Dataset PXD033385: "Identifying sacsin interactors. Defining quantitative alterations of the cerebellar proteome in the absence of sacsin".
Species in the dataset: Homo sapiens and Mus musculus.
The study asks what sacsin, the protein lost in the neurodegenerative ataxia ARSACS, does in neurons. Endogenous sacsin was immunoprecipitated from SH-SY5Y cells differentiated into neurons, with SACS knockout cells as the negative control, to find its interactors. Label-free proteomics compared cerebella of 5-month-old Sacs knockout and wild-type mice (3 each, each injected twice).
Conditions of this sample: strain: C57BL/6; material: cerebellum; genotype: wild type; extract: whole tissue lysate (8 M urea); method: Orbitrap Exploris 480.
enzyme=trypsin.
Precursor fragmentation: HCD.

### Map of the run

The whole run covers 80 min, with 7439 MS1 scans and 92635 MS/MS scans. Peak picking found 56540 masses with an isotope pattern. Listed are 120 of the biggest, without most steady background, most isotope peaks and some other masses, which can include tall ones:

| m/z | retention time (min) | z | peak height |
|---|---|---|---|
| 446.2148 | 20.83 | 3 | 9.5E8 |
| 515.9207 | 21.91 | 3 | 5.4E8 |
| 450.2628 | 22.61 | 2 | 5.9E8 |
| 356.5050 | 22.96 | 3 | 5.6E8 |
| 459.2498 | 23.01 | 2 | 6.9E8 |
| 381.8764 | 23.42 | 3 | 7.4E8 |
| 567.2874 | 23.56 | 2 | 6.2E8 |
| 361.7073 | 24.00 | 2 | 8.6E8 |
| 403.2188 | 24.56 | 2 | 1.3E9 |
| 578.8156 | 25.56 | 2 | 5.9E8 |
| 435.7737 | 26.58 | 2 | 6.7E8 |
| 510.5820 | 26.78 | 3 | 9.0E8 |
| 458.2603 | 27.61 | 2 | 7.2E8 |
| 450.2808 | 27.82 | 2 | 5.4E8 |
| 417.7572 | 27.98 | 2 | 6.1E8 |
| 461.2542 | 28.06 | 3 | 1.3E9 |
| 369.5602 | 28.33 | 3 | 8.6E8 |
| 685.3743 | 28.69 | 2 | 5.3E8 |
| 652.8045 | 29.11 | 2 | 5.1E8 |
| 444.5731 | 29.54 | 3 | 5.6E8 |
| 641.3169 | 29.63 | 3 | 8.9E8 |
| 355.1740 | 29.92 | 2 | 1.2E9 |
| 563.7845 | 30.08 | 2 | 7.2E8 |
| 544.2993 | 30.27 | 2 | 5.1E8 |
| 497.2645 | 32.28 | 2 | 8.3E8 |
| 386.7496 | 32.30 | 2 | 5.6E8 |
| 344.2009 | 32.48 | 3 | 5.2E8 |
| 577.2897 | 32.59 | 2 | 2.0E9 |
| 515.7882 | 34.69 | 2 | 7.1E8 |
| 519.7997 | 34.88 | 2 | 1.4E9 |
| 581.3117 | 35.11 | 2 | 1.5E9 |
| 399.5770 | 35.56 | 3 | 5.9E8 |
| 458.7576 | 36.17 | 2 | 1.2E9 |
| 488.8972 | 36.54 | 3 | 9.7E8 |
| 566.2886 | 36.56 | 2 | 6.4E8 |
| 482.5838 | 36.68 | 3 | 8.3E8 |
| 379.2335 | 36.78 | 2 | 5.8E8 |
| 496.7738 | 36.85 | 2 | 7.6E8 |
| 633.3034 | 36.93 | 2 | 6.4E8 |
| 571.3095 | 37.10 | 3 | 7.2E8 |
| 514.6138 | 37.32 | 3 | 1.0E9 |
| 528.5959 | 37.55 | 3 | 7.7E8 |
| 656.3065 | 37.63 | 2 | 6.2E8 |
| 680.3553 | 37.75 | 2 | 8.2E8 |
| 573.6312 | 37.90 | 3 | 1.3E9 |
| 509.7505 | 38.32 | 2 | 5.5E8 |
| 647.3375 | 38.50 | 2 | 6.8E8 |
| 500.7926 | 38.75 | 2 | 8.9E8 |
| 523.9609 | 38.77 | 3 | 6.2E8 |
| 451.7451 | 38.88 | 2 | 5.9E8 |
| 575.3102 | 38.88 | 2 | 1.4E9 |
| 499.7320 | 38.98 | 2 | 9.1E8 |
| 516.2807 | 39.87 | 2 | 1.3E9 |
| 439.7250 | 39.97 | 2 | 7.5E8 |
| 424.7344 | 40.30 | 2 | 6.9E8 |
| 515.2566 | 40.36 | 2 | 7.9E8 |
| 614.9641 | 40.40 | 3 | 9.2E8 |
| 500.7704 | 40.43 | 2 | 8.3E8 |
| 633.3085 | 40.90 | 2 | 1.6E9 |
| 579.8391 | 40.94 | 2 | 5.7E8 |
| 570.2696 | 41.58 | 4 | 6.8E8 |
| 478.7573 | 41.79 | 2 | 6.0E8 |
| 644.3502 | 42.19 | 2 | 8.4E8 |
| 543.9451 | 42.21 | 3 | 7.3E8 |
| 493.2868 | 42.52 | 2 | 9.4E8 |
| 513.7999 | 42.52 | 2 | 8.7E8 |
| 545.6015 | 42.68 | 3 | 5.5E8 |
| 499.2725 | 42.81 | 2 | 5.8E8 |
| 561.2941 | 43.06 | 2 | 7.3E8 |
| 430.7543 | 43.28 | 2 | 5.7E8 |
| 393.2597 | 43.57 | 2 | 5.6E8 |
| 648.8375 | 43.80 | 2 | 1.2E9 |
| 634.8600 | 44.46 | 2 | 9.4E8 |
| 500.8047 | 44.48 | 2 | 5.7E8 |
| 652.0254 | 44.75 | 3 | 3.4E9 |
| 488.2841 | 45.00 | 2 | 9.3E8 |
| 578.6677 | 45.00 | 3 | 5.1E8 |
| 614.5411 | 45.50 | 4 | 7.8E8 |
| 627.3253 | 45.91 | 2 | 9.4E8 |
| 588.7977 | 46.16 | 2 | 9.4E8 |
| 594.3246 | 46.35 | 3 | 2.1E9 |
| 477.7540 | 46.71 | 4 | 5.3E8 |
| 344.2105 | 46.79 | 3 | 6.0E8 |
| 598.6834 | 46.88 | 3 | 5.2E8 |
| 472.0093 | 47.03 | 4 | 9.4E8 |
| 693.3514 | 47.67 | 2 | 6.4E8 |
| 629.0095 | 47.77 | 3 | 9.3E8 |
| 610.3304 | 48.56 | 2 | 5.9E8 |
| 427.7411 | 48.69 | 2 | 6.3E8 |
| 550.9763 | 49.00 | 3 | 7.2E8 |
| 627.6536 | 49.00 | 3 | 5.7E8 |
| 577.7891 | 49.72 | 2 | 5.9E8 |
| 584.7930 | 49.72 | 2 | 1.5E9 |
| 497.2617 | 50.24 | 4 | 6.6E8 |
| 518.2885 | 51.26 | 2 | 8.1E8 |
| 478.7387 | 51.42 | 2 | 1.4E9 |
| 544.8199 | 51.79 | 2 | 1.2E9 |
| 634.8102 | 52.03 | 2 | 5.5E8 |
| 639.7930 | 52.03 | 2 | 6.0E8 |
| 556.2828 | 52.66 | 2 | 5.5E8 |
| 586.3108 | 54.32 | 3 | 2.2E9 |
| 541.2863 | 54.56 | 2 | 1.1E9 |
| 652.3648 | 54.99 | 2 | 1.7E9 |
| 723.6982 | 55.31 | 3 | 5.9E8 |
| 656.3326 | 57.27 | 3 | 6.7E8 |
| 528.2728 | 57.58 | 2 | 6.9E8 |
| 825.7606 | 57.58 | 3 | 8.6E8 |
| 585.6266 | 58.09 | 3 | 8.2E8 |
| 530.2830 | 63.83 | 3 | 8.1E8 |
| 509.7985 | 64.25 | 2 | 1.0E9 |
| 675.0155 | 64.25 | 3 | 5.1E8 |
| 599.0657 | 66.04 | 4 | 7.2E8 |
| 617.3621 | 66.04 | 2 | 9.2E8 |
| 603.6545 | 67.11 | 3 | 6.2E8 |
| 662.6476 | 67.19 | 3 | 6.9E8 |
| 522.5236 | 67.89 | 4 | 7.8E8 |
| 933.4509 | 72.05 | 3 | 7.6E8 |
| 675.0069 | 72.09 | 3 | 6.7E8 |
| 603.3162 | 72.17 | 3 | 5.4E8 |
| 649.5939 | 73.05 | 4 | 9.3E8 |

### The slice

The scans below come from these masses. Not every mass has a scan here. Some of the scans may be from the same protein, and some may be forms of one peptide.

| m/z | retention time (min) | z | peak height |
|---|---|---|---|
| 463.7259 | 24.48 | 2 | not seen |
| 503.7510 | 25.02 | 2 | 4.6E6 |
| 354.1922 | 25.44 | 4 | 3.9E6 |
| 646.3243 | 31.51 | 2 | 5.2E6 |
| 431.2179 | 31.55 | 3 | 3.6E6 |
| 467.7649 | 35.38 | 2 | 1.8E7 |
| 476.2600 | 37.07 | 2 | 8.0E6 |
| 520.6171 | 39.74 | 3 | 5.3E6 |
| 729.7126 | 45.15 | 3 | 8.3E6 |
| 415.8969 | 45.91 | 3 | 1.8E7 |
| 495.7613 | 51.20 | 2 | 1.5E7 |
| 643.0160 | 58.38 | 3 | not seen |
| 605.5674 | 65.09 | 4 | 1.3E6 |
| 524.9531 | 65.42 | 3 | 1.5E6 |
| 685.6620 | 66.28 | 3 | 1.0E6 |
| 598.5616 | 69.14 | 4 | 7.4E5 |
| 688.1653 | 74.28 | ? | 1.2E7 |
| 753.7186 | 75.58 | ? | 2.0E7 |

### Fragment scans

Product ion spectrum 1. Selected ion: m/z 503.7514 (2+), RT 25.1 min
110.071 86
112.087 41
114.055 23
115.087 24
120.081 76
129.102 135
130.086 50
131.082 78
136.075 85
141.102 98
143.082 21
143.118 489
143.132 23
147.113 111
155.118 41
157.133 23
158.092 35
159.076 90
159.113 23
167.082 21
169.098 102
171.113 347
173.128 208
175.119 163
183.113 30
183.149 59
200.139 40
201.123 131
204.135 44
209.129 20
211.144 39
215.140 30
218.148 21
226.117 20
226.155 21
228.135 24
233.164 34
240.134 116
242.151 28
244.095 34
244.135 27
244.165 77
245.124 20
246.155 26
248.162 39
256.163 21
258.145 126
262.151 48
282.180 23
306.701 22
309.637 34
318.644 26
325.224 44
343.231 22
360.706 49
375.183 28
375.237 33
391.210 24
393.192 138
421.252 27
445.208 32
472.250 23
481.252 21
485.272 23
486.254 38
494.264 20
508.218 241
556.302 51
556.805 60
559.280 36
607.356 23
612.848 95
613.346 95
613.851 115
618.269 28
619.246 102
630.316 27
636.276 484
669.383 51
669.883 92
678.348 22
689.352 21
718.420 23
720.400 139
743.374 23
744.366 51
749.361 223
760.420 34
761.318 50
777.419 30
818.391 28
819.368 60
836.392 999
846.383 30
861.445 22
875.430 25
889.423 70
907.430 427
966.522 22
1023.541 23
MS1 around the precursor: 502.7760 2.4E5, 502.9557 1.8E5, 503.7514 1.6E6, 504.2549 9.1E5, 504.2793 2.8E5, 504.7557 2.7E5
Leading candidate: VASLQDMSR
P(correct): 0.99
From: Nesprin-1 (Syne1, Q6ZWR6)
Explained peaks: 175.12 y(1) | 262.15 y(2) | 393.19 y(3) | 508.22 y(4) | 636.28 y(5) | 318.64 y(5)^2+ | 749.36 y(6) | 375.18 y(6)^2+ | 836.39 y(7) | 907.43 y(8) | 171.11 b(2) | 258.15 b(3) | 158.09 y(1)-17 | 245.12 y(2)-17 | 618.27 y(5)-18 | 619.25 y(5)-17 | 309.64 y(5)-18^2+ | 819.37 y(7)-17 | 889.42 y(8)-18 | 445.21 y(8)-18^2+ | 240.13 b(3)-18 | 143.12 a(2) | 131.08 int. AS-28 | 159.08 int. AS | 173.13 int. SL-28 | 183.11 int. SL-18 | 201.12 int. SL | 242.15 int. LQ | 244.10 int. QD | 112.09 immonium R-17

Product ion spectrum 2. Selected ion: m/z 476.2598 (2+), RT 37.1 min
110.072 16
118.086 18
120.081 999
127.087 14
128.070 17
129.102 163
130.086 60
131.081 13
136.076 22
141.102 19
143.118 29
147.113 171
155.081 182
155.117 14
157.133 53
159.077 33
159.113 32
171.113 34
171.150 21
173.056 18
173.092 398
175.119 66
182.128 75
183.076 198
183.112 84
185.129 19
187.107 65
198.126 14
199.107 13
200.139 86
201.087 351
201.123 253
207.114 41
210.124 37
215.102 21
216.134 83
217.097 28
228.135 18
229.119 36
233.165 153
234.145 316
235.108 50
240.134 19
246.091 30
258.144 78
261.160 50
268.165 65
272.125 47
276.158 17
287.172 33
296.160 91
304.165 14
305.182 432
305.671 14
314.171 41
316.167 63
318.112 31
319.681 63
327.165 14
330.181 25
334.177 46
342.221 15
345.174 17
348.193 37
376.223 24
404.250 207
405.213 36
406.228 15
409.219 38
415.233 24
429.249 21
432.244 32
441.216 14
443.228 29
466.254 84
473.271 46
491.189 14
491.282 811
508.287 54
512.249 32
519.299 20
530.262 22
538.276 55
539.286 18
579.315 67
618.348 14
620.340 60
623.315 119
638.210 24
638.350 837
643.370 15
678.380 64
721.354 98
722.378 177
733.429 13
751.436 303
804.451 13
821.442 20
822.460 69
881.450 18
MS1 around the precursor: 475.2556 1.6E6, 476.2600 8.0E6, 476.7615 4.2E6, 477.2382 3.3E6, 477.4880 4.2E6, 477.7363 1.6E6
Leading candidate: EALFSVASK
P(correct): 0.99
From: Nesprin-1 (Syne1, Q6ZWR6)
Explained peaks: 147.11 y(1) | 234.15 y(2) | 305.18 y(3) | 404.25 y(4) | 491.28 y(5) | 638.35 y(6) | 319.68 y(6)^2+ | 751.44 y(7) | 376.22 y(7)^2+ | 201.09 b(2) | 314.17 b(3) | 129.10 y(1)-18 | 130.09 y(1)-17 | 216.13 y(2)-18 | 287.17 y(3)-18 | 473.27 y(5)-18 | 620.34 y(6)-18 | 733.43 y(7)-18 | 183.08 b(2)-18 | 296.16 b(3)-18 | 443.23 b(4)-18 | 530.26 b(5)-18 | 173.09 a(2) | 131.08 int. AS-28 | 143.12 int. VA-28 | 157.13 int. AL-28 | 159.08 int. AS | 159.11 int. SV-28 | 171.11 int. VA | 185.13 int. AL | 187.11 int. SV | 207.11 int. FS-28 | 217.10 int. FS-18 | 233.17 int. LF-28 | 235.11 int. FS | 240.13 int. SVA-18 | 258.14 int. SVA | 261.16 int. LF | 316.17 int. FSV-18 | 330.18 int. LFS-18 | 334.18 int. FSV | 345.17 int. SVAS | 348.19 int. LFS | 405.21 int. FSVA | 120.08 immonium F
Likely also present: DGVVFGVEK/2 at m/z 475.25, with 173.06 b(2) | 272.13 b(3) | 276.16 y(2) | 432.24 y(4) | 579.32 y(5) | 678.38 y(6)

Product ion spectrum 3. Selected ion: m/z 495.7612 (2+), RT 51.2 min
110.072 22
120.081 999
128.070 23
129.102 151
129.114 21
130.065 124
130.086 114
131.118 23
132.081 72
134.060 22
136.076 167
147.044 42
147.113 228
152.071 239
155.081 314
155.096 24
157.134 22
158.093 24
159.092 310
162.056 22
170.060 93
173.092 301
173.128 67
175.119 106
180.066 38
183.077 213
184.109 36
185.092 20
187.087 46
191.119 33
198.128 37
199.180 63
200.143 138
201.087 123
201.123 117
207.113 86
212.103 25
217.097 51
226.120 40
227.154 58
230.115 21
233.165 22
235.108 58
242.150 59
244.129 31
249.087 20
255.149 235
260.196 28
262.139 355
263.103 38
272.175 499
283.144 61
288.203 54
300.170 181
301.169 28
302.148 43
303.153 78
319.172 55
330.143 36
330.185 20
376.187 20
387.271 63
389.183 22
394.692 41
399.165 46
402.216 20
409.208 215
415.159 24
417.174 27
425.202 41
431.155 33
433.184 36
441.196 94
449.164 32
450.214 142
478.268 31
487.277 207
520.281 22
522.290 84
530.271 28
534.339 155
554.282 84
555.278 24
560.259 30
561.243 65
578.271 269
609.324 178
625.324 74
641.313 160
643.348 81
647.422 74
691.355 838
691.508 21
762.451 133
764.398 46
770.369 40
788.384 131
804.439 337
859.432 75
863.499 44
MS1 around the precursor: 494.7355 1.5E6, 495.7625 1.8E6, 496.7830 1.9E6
Leading candidate: WLLQMSGR
P(correct): 0.99
From: Nesprin-1 (Syne1, Q6ZWR6)
Explained peaks: 175.12 y(1) | 319.17 y(3) | 450.21 y(4) | 578.27 y(5) | 691.36 y(6) | 804.44 y(7) | 300.17 b(2) | 158.09 y(1)-17 | 302.15 y(3)-17 | 433.18 y(4)-17 | 217.10 y(4)-17^2+ | 560.26 y(5)-18 | 561.24 y(5)-17 | 272.18 a(2) | 129.11 immonium R | 159.09 immonium W
Likely also present: QTDLFVLR/2 at m/z 496.28, with 230.12 b(2) | 288.20 y(2) | 387.27 y(3) | 534.34 y(4) | 647.42 y(5) | 762.45 y(6) | 863.50 y(7)

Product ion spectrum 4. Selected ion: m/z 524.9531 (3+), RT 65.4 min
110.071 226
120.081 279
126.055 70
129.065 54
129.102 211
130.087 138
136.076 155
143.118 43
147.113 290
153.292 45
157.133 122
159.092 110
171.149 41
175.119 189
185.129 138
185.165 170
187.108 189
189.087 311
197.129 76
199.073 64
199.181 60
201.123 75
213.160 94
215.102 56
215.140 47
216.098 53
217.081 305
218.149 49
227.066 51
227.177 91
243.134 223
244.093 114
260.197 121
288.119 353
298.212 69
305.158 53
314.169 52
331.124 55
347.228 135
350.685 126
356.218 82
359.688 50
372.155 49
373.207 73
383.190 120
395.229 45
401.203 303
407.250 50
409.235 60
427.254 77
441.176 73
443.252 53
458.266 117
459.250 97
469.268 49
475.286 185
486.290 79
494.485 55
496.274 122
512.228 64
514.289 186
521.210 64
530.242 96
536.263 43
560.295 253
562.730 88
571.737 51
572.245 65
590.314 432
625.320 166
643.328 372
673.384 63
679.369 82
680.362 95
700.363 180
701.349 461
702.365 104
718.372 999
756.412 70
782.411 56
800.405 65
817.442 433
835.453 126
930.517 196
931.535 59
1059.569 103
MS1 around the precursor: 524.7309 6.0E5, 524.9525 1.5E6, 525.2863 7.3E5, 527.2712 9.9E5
Leading candidate: SEALLELVQDQSLK
P(correct): 0.99
From: Nesprin-1 (Syne1, Q6ZWR6)
Explained peaks: 147.11 y(1) | 260.20 y(2) | 347.23 y(3) | 475.29 y(4) | 590.31 y(5) | 718.37 y(6) | 359.69 y(6)^2+ | 817.44 y(7) | 930.52 y(8) | 1059.57 y(9) | 217.08 b(2) | 288.12 b(3) | 401.20 b(4) | 514.29 b(5) | 643.33 b(6) | 756.41 b(7) | 129.10 y(1)-18 | 130.09 y(1)-17 | 458.27 y(4)-17 | 700.36 y(6)-18 | 701.35 y(6)-17 | 350.69 y(6)-18^2+ | 800.41 y(7)-17 | 199.07 b(2)-18 | 383.19 b(4)-18 | 496.27 b(5)-18 | 625.32 b(6)-18 | 189.09 a(2) | 373.21 a(4) | 486.29 a(5) | 157.13 int. AL-28 | 185.13 int. AL | 185.17 int. LV-28 | 199.18 int. LL-28 | 201.12 int. SL | 213.16 int. LV | 215.14 int. LE-28 | 216.10 int. QS | 227.18 int. LL | 243.13 int. LE | 244.09 int. QD | 298.21 int. ALL | 314.17 int. EAL | 331.12 int. DQS | 356.22 int. LLE | 427.25 int. EALL

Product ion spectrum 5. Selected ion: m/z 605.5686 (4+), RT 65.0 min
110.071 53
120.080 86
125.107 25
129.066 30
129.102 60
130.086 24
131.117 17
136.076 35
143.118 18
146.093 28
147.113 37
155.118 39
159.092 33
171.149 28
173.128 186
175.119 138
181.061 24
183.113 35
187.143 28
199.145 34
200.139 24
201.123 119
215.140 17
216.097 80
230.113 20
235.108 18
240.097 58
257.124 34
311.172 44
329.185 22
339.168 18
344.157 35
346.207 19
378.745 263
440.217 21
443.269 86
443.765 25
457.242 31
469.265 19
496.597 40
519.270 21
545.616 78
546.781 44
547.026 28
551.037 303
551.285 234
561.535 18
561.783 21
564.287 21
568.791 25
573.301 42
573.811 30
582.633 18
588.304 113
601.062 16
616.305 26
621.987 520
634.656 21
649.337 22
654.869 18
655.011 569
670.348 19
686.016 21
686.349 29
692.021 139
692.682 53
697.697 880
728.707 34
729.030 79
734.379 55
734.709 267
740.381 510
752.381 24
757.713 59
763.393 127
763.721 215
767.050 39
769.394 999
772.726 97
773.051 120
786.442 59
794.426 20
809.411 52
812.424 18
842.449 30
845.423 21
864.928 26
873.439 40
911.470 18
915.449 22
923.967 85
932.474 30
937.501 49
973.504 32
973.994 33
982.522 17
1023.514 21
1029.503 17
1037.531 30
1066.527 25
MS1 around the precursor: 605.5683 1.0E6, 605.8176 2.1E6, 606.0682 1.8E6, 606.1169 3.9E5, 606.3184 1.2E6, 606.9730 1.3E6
Leading candidate: LSQQVTQFGREMEELRQAIR
P(correct): 0.99
From: Nesprin-1 (Syne1, Q6ZWR6)
Explained peaks: 175.12 y(1) | 215.14 y(5)^3+ | 378.75 y(6)^2+ | 443.27 y(7)^2+ | 496.60 y(12)^3+ | 545.62 y(13)^3+ | 588.30 y(14)^3+ | 621.99 y(15)^3+ | 655.01 y(16)^3+ | 697.70 y(17)^3+ | 740.38 y(18)^3+ | 769.39 y(19)^3+ | 201.12 b(2) | 329.19 b(3) | 457.24 b(4) | 932.47 b(8) | 573.30 b(10)^2+ | 1066.53 b(18)^2+ | 809.41 y(13)-17^2+ | 873.44 y(14)-17^2+ | 923.97 y(15)-17^2+ | 973.50 y(16)-17^2+ | 1037.53 y(17)-17^2+ | 183.11 b(2)-18 | 311.17 b(3)-18 | 440.22 b(4)-17 | 915.45 b(8)-17 | 173.13 a(2) | 601.06 prec-18^4+ | 216.10 int. SQ | 230.11 int. TQ | 257.12 int. QQ | 344.16 int. SQQ | 120.08 immonium F

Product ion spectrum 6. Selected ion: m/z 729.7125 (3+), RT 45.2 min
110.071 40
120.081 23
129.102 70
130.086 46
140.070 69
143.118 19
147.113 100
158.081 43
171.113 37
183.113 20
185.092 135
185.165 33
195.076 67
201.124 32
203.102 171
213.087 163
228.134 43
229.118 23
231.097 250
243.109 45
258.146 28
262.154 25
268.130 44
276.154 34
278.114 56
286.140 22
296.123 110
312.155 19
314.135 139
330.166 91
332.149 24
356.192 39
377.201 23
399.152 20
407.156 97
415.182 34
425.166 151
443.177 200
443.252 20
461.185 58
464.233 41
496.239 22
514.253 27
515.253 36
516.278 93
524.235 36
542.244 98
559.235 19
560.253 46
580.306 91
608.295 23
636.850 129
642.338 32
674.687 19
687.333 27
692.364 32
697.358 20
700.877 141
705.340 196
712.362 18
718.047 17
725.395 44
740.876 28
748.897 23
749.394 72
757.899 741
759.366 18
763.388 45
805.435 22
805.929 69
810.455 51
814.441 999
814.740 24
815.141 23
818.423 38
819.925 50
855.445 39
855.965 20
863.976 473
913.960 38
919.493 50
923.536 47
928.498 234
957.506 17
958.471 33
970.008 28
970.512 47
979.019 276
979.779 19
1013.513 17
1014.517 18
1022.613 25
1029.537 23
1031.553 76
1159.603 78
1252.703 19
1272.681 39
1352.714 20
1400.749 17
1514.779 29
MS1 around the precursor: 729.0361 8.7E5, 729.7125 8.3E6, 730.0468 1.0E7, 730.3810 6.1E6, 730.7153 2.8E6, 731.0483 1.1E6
Leading candidate: ETTEVINQLQGRLPGSSTEK
P(correct): 0.99
From: Nesprin-1 (Syne1, Q6ZWR6)
Explained peaks: 147.11 y(1) | 276.15 y(2) | 377.20 y(3) | 464.23 y(4) | 608.30 y(6) | 705.34 y(7) | 818.42 y(8) | 1031.55 y(10) | 516.28 y(10)^2+ | 1159.60 y(11) | 580.31 y(11)^2+ | 1272.68 y(12) | 636.85 y(12)^2+ | 1400.75 y(13) | 700.88 y(13)^2+ | 1514.78 y(14) | 757.90 y(14)^2+ | 814.44 y(15)^2+ | 863.98 y(16)^2+ | 928.50 y(17)^2+ | 979.02 y(18)^2+ | 1029.54 y(19)^2+ | 231.10 b(2) | 332.15 b(3) | 461.19 b(4) | 560.25 b(5) | 129.10 y(1)-18 | 130.09 y(1)-17 | 258.15 y(2)-18 | 687.33 y(7)-18 | 957.51 y(9)-17 | 1014.52 y(10)-17 | 692.36 y(13)-17^2+ | 748.90 y(14)-18^2+ | 749.39 y(14)-17^2+ | 805.44 y(15)-18^2+ | 805.93 y(15)-17^2+ | 919.49 y(17)-18^2+ | 970.01 y(18)-18^2+ | 970.51 y(18)-17^2+ | 213.09 b(2)-18 | 314.14 b(3)-18 | 443.18 b(4)-18 | 542.24 b(5)-18 | 203.10 a(2) | 201.12 int. EV-28 | 228.13 int. IN | 229.12 int. EV | 243.11 int. NQ | 312.16 int. TEV-18 | 330.17 int. TEV | 356.19 int. INQ | 443.25 int. TEVI | 559.24 int. PGSSTE

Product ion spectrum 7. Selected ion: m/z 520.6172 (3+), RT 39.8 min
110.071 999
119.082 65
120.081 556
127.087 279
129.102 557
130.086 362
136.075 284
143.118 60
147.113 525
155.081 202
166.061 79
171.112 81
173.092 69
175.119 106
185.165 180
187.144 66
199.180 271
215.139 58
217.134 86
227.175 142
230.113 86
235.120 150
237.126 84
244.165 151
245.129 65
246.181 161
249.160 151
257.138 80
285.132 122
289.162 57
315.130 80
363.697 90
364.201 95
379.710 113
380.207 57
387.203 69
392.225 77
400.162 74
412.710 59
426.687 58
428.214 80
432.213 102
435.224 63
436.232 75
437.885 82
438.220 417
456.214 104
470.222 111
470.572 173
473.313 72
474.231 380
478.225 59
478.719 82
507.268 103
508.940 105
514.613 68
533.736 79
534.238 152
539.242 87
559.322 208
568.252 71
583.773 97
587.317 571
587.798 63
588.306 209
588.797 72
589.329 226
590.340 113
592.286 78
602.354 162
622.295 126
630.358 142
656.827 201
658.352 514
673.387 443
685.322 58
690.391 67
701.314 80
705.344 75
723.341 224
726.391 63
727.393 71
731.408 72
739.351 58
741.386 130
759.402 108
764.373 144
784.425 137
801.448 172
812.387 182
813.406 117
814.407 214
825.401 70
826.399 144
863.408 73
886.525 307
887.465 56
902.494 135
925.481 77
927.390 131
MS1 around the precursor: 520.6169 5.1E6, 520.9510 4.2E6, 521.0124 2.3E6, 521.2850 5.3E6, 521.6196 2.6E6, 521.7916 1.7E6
Leading candidate: RTESIATQAENLVK
P(correct): 0.99
From: Nesprin-1 (Syne1, Q6ZWR6)
Explained peaks: 147.11 y(1) | 246.18 y(2) | 473.31 y(4) | 602.35 y(5) | 673.39 y(6) | 801.45 y(7) | 902.49 y(8) | 387.20 b(3) | 474.23 b(4) | 587.32 b(5) | 658.35 b(6) | 759.40 b(7) | 380.21 b(7)^2+ | 887.47 b(8) | 129.10 y(1)-18 | 130.09 y(1)-17 | 784.43 y(7)-17 | 392.23 y(7)-18^2+ | 456.21 b(4)-18 | 741.39 b(7)-18 | 435.22 b(8)-18^2+ | 592.29 b(11)-18^2+ | 559.32 a(5) | 630.36 a(6) | 731.41 a(7) | 514.61 prec-18^3+ | 315.13 int. AEN | 428.21 int. AENL

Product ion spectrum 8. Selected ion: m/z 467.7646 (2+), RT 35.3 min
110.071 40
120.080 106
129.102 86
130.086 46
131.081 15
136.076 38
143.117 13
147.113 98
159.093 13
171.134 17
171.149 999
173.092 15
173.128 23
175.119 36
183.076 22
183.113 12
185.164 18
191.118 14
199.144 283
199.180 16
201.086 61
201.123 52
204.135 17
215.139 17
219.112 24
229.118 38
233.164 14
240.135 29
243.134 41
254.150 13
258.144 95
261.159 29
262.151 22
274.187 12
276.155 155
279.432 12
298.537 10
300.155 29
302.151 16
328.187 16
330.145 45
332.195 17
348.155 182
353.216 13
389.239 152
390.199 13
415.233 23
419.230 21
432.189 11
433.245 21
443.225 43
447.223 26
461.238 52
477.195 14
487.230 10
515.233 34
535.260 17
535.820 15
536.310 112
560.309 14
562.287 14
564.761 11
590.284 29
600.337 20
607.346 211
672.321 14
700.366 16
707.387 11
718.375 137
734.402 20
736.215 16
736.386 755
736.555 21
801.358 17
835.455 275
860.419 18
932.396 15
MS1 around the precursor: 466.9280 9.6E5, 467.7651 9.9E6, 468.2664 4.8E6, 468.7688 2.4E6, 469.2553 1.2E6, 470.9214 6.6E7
Leading candidate: VVEAFLEK
P(correct): 0.99
From: Nesprin-1 (Syne1, Q6ZWR6)
Explained peaks: 147.11 y(1) | 276.16 y(2) | 389.24 y(3) | 536.31 y(4) | 607.35 y(5) | 736.39 y(6) | 835.46 y(7) | 199.14 b(2) | 328.19 b(3) | 129.10 y(1)-18 | 130.09 y(1)-17 | 258.14 y(2)-18 | 718.38 y(6)-18 | 171.15 a(2) | 173.09 int. EA-28 | 183.08 int. EA-18 | 191.12 int. AF-28 | 201.09 int. EA | 201.12 int. VE-28 | 215.14 int. LE-28 | 219.11 int. AF | 229.12 int. VE | 233.16 int. FL-28 | 243.13 int. LE | 261.16 int. FL | 300.16 int. VEA | 330.15 int. EAF-18 | 332.20 int. AFL | 348.16 int. EAF | 390.20 int. FLE | 447.22 int. VEAF | 461.24 int. EAFL | 120.08 immonium F

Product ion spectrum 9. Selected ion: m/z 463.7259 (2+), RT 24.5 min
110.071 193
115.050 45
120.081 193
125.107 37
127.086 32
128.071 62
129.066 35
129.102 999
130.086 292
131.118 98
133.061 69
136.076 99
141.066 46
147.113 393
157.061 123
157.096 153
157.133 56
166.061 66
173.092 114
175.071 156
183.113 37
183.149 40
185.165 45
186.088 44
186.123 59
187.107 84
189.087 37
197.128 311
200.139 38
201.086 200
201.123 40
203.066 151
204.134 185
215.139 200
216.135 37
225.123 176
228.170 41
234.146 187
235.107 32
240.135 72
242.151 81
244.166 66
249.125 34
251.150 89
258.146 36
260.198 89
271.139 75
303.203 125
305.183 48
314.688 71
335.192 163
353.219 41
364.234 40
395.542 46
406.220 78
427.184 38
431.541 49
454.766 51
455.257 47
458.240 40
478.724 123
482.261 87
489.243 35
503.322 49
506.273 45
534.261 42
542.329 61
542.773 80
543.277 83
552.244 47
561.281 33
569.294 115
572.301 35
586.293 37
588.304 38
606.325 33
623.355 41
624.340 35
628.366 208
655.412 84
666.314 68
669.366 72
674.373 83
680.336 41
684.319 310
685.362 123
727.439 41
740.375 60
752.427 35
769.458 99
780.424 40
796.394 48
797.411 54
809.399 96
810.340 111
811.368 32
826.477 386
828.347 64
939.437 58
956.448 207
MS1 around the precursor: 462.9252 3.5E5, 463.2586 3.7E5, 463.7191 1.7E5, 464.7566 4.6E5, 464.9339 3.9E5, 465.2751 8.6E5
Leading candidate: ELDSFTSK
P(correct): 0.99
From: Nesprin-1 (Syne1, Q6ZWR6)
Explained peaks: 147.11 y(1) | 234.15 y(2) | 335.19 y(3) | 482.26 y(4) | 569.29 y(5) | 684.32 y(6) | 797.41 y(7) | 129.10 y(1)-18 | 130.09 y(1)-17 | 216.14 y(2)-18 | 666.31 y(6)-18 | 225.12 b(2)-18 | 427.18 b(4)-18 | 215.14 a(2) | 120.08 immonium F

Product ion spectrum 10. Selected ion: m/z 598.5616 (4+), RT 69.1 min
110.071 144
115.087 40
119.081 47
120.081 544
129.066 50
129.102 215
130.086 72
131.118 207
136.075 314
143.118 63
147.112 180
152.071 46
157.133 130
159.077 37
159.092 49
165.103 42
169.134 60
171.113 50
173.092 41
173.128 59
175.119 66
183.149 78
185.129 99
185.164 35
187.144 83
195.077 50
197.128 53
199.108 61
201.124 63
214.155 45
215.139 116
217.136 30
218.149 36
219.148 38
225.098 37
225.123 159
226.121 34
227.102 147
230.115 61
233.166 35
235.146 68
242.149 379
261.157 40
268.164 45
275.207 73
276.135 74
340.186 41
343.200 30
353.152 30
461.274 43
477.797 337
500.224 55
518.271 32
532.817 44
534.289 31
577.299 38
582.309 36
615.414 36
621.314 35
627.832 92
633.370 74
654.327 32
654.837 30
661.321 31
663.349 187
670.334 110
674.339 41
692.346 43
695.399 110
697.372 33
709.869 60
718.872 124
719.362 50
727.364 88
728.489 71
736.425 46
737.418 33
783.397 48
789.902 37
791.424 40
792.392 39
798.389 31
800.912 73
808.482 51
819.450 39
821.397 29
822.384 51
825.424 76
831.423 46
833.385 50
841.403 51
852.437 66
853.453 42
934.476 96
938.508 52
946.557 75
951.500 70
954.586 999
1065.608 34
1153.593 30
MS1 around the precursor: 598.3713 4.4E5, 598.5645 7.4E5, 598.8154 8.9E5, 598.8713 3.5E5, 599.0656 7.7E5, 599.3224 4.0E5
Leading candidate: TQFLMAVFQATSQIQQHERK
P(correct): 0.99
From: Nesprin-1 (Syne1, Q6ZWR6)
Explained peaks: 147.11 y(1) | 697.37 y(5) | 825.42 y(6) | 938.51 y(7) | 1153.59 y(9) | 577.30 y(9)^2+ | 627.83 y(10)^2+ | 663.35 y(11)^2+ | 800.91 y(13)^2+ | 951.50 y(16)^2+ | 230.12 b(2) | 621.31 b(5) | 692.35 b(6) | 791.42 b(7) | 129.10 y(1)-18 | 130.09 y(1)-17 | 340.19 y(5)-18^2+ | 654.84 y(11)-17^2+ | 718.87 y(12)-17^2+ | 792.39 y(13)-17^2+ | 674.34 b(6)-18 | 110.07 immonium H | 120.08 immonium F

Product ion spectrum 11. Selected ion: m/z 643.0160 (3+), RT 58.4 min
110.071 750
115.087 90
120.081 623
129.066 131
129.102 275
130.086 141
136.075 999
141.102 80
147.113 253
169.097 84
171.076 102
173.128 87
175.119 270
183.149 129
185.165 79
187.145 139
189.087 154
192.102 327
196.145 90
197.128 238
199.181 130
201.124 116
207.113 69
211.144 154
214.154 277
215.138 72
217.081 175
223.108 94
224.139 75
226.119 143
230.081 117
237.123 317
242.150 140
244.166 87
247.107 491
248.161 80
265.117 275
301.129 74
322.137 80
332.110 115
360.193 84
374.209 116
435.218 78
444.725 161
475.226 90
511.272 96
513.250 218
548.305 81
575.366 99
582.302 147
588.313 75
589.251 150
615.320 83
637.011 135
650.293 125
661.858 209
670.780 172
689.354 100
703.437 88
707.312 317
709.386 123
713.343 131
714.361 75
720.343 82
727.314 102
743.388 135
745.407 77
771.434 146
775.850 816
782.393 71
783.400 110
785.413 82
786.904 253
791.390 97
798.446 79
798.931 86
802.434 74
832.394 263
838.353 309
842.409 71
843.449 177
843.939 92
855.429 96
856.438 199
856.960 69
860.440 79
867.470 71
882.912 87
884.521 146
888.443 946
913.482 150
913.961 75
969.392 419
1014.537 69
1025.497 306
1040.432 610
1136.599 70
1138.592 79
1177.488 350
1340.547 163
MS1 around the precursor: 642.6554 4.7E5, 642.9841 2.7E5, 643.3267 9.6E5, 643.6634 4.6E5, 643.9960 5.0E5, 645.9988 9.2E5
Leading candidate: QLLSYALIHPATSLEDR
P(correct): 0.99
From: Protein Smaug homolog 1 (Samd4a, Q8CBY1)
Explained peaks: 175.12 y(1) | 720.34 y(6) | 791.39 y(7) | 888.44 y(8) | 444.73 y(8)^2+ | 1025.50 y(9) | 513.25 y(9)^2+ | 1138.59 y(10) | 661.86 y(12)^2+ | 743.39 y(13)^2+ | 786.90 y(14)^2+ | 843.45 y(15)^2+ | 242.15 b(2) | 224.14 b(2)-18 | 771.43 b(7)-18 | 884.52 b(8)-18 | 214.15 a(2) | 637.01 prec-18^3+ | 322.14 int. SYA | 110.07 immonium H | 136.08 immonium Y
Likely also present: YTLPLYHAMMGGSEMAR/3 at m/z 643.30, with 265.12 b(2) | 650.29 y(6) | 707.31 y(7) | 838.35 y(8) | 969.39 y(9) | 1040.43 y(10) | 1177.49 y(11) | 1340.55 y(12)

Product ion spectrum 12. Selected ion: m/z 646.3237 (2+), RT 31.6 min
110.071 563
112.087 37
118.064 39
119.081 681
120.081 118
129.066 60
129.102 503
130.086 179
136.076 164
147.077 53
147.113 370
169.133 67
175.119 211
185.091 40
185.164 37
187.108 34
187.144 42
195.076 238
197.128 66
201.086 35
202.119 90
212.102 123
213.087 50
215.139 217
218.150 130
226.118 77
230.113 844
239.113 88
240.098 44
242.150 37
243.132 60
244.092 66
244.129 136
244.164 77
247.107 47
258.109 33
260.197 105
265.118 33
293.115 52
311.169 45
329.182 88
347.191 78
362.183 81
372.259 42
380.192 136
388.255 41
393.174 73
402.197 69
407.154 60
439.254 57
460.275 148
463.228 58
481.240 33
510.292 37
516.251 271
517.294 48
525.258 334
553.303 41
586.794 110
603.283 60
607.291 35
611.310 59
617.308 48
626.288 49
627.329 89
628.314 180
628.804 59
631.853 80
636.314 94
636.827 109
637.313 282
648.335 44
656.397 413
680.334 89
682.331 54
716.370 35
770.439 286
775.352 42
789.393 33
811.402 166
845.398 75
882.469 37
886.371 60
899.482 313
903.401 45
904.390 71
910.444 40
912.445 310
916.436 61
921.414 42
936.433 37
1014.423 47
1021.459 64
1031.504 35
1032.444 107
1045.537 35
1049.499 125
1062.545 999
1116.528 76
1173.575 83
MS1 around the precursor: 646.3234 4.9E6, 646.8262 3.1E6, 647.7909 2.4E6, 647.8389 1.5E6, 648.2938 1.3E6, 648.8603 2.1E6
Leading candidate: EIHTYMEQLK
P(correct): 0.90
From: Nesprin-1 (Syne1, Q6ZWR6)
Explained peaks: 147.11 y(1) | 260.20 y(2) | 388.26 y(3) | 517.29 y(4) | 648.34 y(5) | 811.40 y(6) | 912.45 y(7) | 1049.50 y(8) | 525.26 y(8)^2+ | 243.13 b(2) | 380.19 b(3) | 481.24 b(4) | 775.35 b(6) | 904.39 b(7) | 1032.44 b(8) | 129.10 y(1)-18 | 130.09 y(1)-17 | 1031.50 y(8)-18 | 516.25 y(8)-18^2+ | 362.18 b(3)-18 | 463.23 b(4)-18 | 626.29 b(5)-18 | 886.37 b(7)-18 | 1014.42 b(8)-18 | 215.14 a(2) | 637.31 prec-18^2+ | 110.07 immonium H | 136.08 immonium Y

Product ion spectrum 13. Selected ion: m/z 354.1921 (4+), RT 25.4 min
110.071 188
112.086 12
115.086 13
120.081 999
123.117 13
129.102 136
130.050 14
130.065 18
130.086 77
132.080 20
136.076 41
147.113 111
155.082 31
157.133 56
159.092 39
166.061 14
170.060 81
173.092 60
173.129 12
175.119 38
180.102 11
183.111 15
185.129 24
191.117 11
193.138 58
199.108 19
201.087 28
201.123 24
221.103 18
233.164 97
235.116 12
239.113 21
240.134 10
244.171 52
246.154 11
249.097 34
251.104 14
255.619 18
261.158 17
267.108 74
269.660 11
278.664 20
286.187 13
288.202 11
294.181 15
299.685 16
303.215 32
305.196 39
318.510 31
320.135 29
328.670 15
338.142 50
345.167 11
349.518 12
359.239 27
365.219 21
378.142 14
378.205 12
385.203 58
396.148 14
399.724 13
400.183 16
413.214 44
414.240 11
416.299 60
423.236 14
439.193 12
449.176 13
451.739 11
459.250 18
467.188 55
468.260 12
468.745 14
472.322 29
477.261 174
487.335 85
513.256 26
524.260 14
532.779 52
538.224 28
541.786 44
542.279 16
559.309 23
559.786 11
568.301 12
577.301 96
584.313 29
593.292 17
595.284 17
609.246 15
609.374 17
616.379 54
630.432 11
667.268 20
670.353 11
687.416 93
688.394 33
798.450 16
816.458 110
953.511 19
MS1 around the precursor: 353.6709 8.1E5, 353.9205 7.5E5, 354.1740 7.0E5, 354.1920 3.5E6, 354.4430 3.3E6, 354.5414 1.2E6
Leading candidate: FLAEHEAEALRK
P(correct): 0.99
From: Nesprin-1 (Syne1, Q6ZWR6)
Explained peaks: 147.11 y(1) | 303.22 y(2) | 416.30 y(3) | 487.34 y(4) | 244.17 y(4)^2+ | 616.38 y(5) | 687.42 y(6) | 816.46 y(7) | 953.51 y(8) | 477.26 y(8)^2+ | 318.51 y(8)^3+ | 541.79 y(9)^2+ | 577.30 y(10)^2+ | 385.20 y(10)^3+ | 261.16 b(2) | 129.10 y(1)-18 | 130.09 y(1)-17 | 286.19 y(2)-17 | 299.69 y(5)-18^2+ | 798.45 y(7)-18 | 399.72 y(7)-18^2+ | 468.26 y(8)-18^2+ | 468.75 y(8)-17^2+ | 532.78 y(9)-18^2+ | 568.30 y(10)-18^2+ | 233.16 a(2) | 157.13 int. LA-28 | 173.09 int. AE-28 | 185.13 int. LA | 201.09 int. AE | 239.11 int. EH-28 | 249.10 int. EH-18 | 267.11 int. EH | 467.19 int. AEHE | 110.07 immonium H | 112.09 immonium R-17 | 120.08 immonium F

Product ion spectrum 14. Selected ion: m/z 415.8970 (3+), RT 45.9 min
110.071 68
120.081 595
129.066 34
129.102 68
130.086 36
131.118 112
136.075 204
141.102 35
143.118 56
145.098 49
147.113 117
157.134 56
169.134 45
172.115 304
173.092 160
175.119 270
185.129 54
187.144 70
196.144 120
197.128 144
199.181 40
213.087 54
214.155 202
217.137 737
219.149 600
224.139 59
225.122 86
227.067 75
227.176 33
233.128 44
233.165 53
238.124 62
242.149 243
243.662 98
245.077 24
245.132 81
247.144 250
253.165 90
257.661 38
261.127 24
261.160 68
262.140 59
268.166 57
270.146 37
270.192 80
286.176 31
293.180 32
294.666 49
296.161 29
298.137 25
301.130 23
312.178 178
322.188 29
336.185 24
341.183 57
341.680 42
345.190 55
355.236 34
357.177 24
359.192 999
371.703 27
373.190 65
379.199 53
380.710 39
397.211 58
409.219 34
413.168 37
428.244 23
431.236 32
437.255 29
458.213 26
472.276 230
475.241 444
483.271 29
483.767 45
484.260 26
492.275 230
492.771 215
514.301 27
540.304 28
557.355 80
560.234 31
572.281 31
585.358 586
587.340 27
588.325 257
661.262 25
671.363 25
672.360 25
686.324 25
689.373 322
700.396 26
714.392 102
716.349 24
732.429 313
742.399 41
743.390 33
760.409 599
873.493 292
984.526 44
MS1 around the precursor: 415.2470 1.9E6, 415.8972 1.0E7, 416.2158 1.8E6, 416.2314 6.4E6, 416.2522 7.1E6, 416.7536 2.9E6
Leading candidate: MLQLATLYHR
P(correct): 0.99
From: Nesprin-1 (Syne1, Q6ZWR6)
Explained peaks: 175.12 y(1) | 312.18 y(2) | 475.24 y(3) | 238.12 y(3)^2+ | 588.33 y(4) | 294.67 y(4)^2+ | 689.37 y(5) | 345.19 y(5)^2+ | 760.41 y(6) | 380.71 y(6)^2+ | 873.49 y(7) | 437.26 y(7)^2+ | 245.13 b(2) | 373.19 b(3) | 458.21 y(3)-17 | 671.36 y(5)-18 | 336.19 y(5)-18^2+ | 742.40 y(6)-18 | 743.39 y(6)-17 | 371.70 y(6)-18^2+ | 428.24 y(7)-18^2+ | 984.53 y(8)-17 | 492.28 y(8)-18^2+ | 492.77 y(8)-17^2+ | 217.14 a(2) | 268.17 int. LAT-18 | 286.18 int. LAT | 355.24 int. LQL | 110.07 immonium H | 136.08 immonium Y
Likely also present: VFLLPDK/2 at m/z 416.25, with 147.11 y(1) | 247.14 b(2) | 262.14 y(2) | 359.19 y(3) | 472.28 y(4) | 585.36 y(5) | 732.43 y(6)

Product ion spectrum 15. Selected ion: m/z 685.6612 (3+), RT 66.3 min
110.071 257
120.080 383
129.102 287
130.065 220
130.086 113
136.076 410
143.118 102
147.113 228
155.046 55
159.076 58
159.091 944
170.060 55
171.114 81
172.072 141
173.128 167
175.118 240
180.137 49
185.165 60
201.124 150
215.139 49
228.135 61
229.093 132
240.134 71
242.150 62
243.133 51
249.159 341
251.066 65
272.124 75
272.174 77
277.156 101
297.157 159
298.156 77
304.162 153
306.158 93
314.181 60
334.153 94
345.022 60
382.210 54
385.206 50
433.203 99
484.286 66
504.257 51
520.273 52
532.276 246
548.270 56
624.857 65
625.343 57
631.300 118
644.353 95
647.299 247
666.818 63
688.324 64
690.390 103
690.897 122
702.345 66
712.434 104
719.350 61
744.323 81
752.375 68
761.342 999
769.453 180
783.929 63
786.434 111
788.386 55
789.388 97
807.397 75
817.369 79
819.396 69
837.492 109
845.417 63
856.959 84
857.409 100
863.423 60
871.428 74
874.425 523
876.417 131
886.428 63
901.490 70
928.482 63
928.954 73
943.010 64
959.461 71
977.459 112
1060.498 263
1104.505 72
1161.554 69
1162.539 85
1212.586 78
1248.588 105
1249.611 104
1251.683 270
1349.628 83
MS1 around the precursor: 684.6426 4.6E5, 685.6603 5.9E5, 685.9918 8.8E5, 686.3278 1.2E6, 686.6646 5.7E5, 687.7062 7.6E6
Leading candidate: LYDGVSATSTWLNDVEER
P(correct): 0.99
From: Nesprin-1 (Syne1, Q6ZWR6)
Explained peaks: 175.12 y(1) | 304.16 y(2) | 433.20 y(3) | 532.28 y(4) | 647.30 y(5) | 761.34 y(6) | 874.43 y(7) | 1060.50 y(8) | 1161.55 y(9) | 1248.59 y(10) | 1349.63 y(11) | 277.16 b(2) | 548.27 b(5) | 807.40 b(8) | 744.32 y(6)-17 | 857.41 y(7)-17 | 666.82 y(11)-17^2+ | 688.32 b(7)-18 | 789.39 b(8)-18 | 876.42 b(9)-18 | 977.46 b(10)-18 | 249.16 a(2) | 520.27 a(5) | 159.08 int. SA | 228.14 int. LN | 272.12 int. DGV | 136.08 immonium Y | 159.09 immonium W

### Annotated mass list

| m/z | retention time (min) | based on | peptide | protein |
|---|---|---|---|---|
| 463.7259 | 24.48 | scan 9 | ELDSFTSK | Syne1 |
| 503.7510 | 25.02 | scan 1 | VASLQDMSR | Syne1 |
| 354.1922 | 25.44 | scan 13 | FLAEHEAEALRK | Syne1 |
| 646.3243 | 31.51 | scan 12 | EIHTYMEQLK | Syne1 |
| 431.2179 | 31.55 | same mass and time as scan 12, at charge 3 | EIHTYMEQLK | Syne1 |
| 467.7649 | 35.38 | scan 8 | VVEAFLEK | Syne1 |
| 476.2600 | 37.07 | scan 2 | EALFSVASK | Syne1 |
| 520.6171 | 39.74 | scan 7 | RTESIATQAENLVK | Syne1 |
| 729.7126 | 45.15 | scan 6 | ETTEVINQLQGRLPGSSTEK | Syne1 |
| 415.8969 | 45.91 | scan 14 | MLQLATLYHR | Syne1 |
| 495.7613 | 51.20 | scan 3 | WLLQMSGR | Syne1 |
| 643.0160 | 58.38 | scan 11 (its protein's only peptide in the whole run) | QLLSYALIHPATSLEDR | Samd4a (rests on one peptide) |
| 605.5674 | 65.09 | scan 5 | LSQQVTQFGREMEELRQAIR | Syne1 |
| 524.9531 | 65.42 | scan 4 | SEALLELVQDQSLK | Syne1 |
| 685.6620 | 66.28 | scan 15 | LYDGVSATSTWLNDVEER | Syne1 |
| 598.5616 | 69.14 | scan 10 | TQFLMAVFQATSQIQQHERK | Syne1 |
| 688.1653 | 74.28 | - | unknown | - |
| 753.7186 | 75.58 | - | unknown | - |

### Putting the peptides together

- Scans 1, 2, 3, 4, 5, 6, 7, 8, 9, 10, 12, 13, 14 and 15: 14 peptides of Nesprin-1 (Syne1, Q6ZWR6). These scans cover residues 1386-1399, 1719-1727, 2139-2146, 3775-3796, 3878-3891, 3935-3942, 4246-4253, 4454-4473, 4750-4759, 5220-5239, 5600-5619, 6386-6403 and 8611-8619 of its 8799 residues.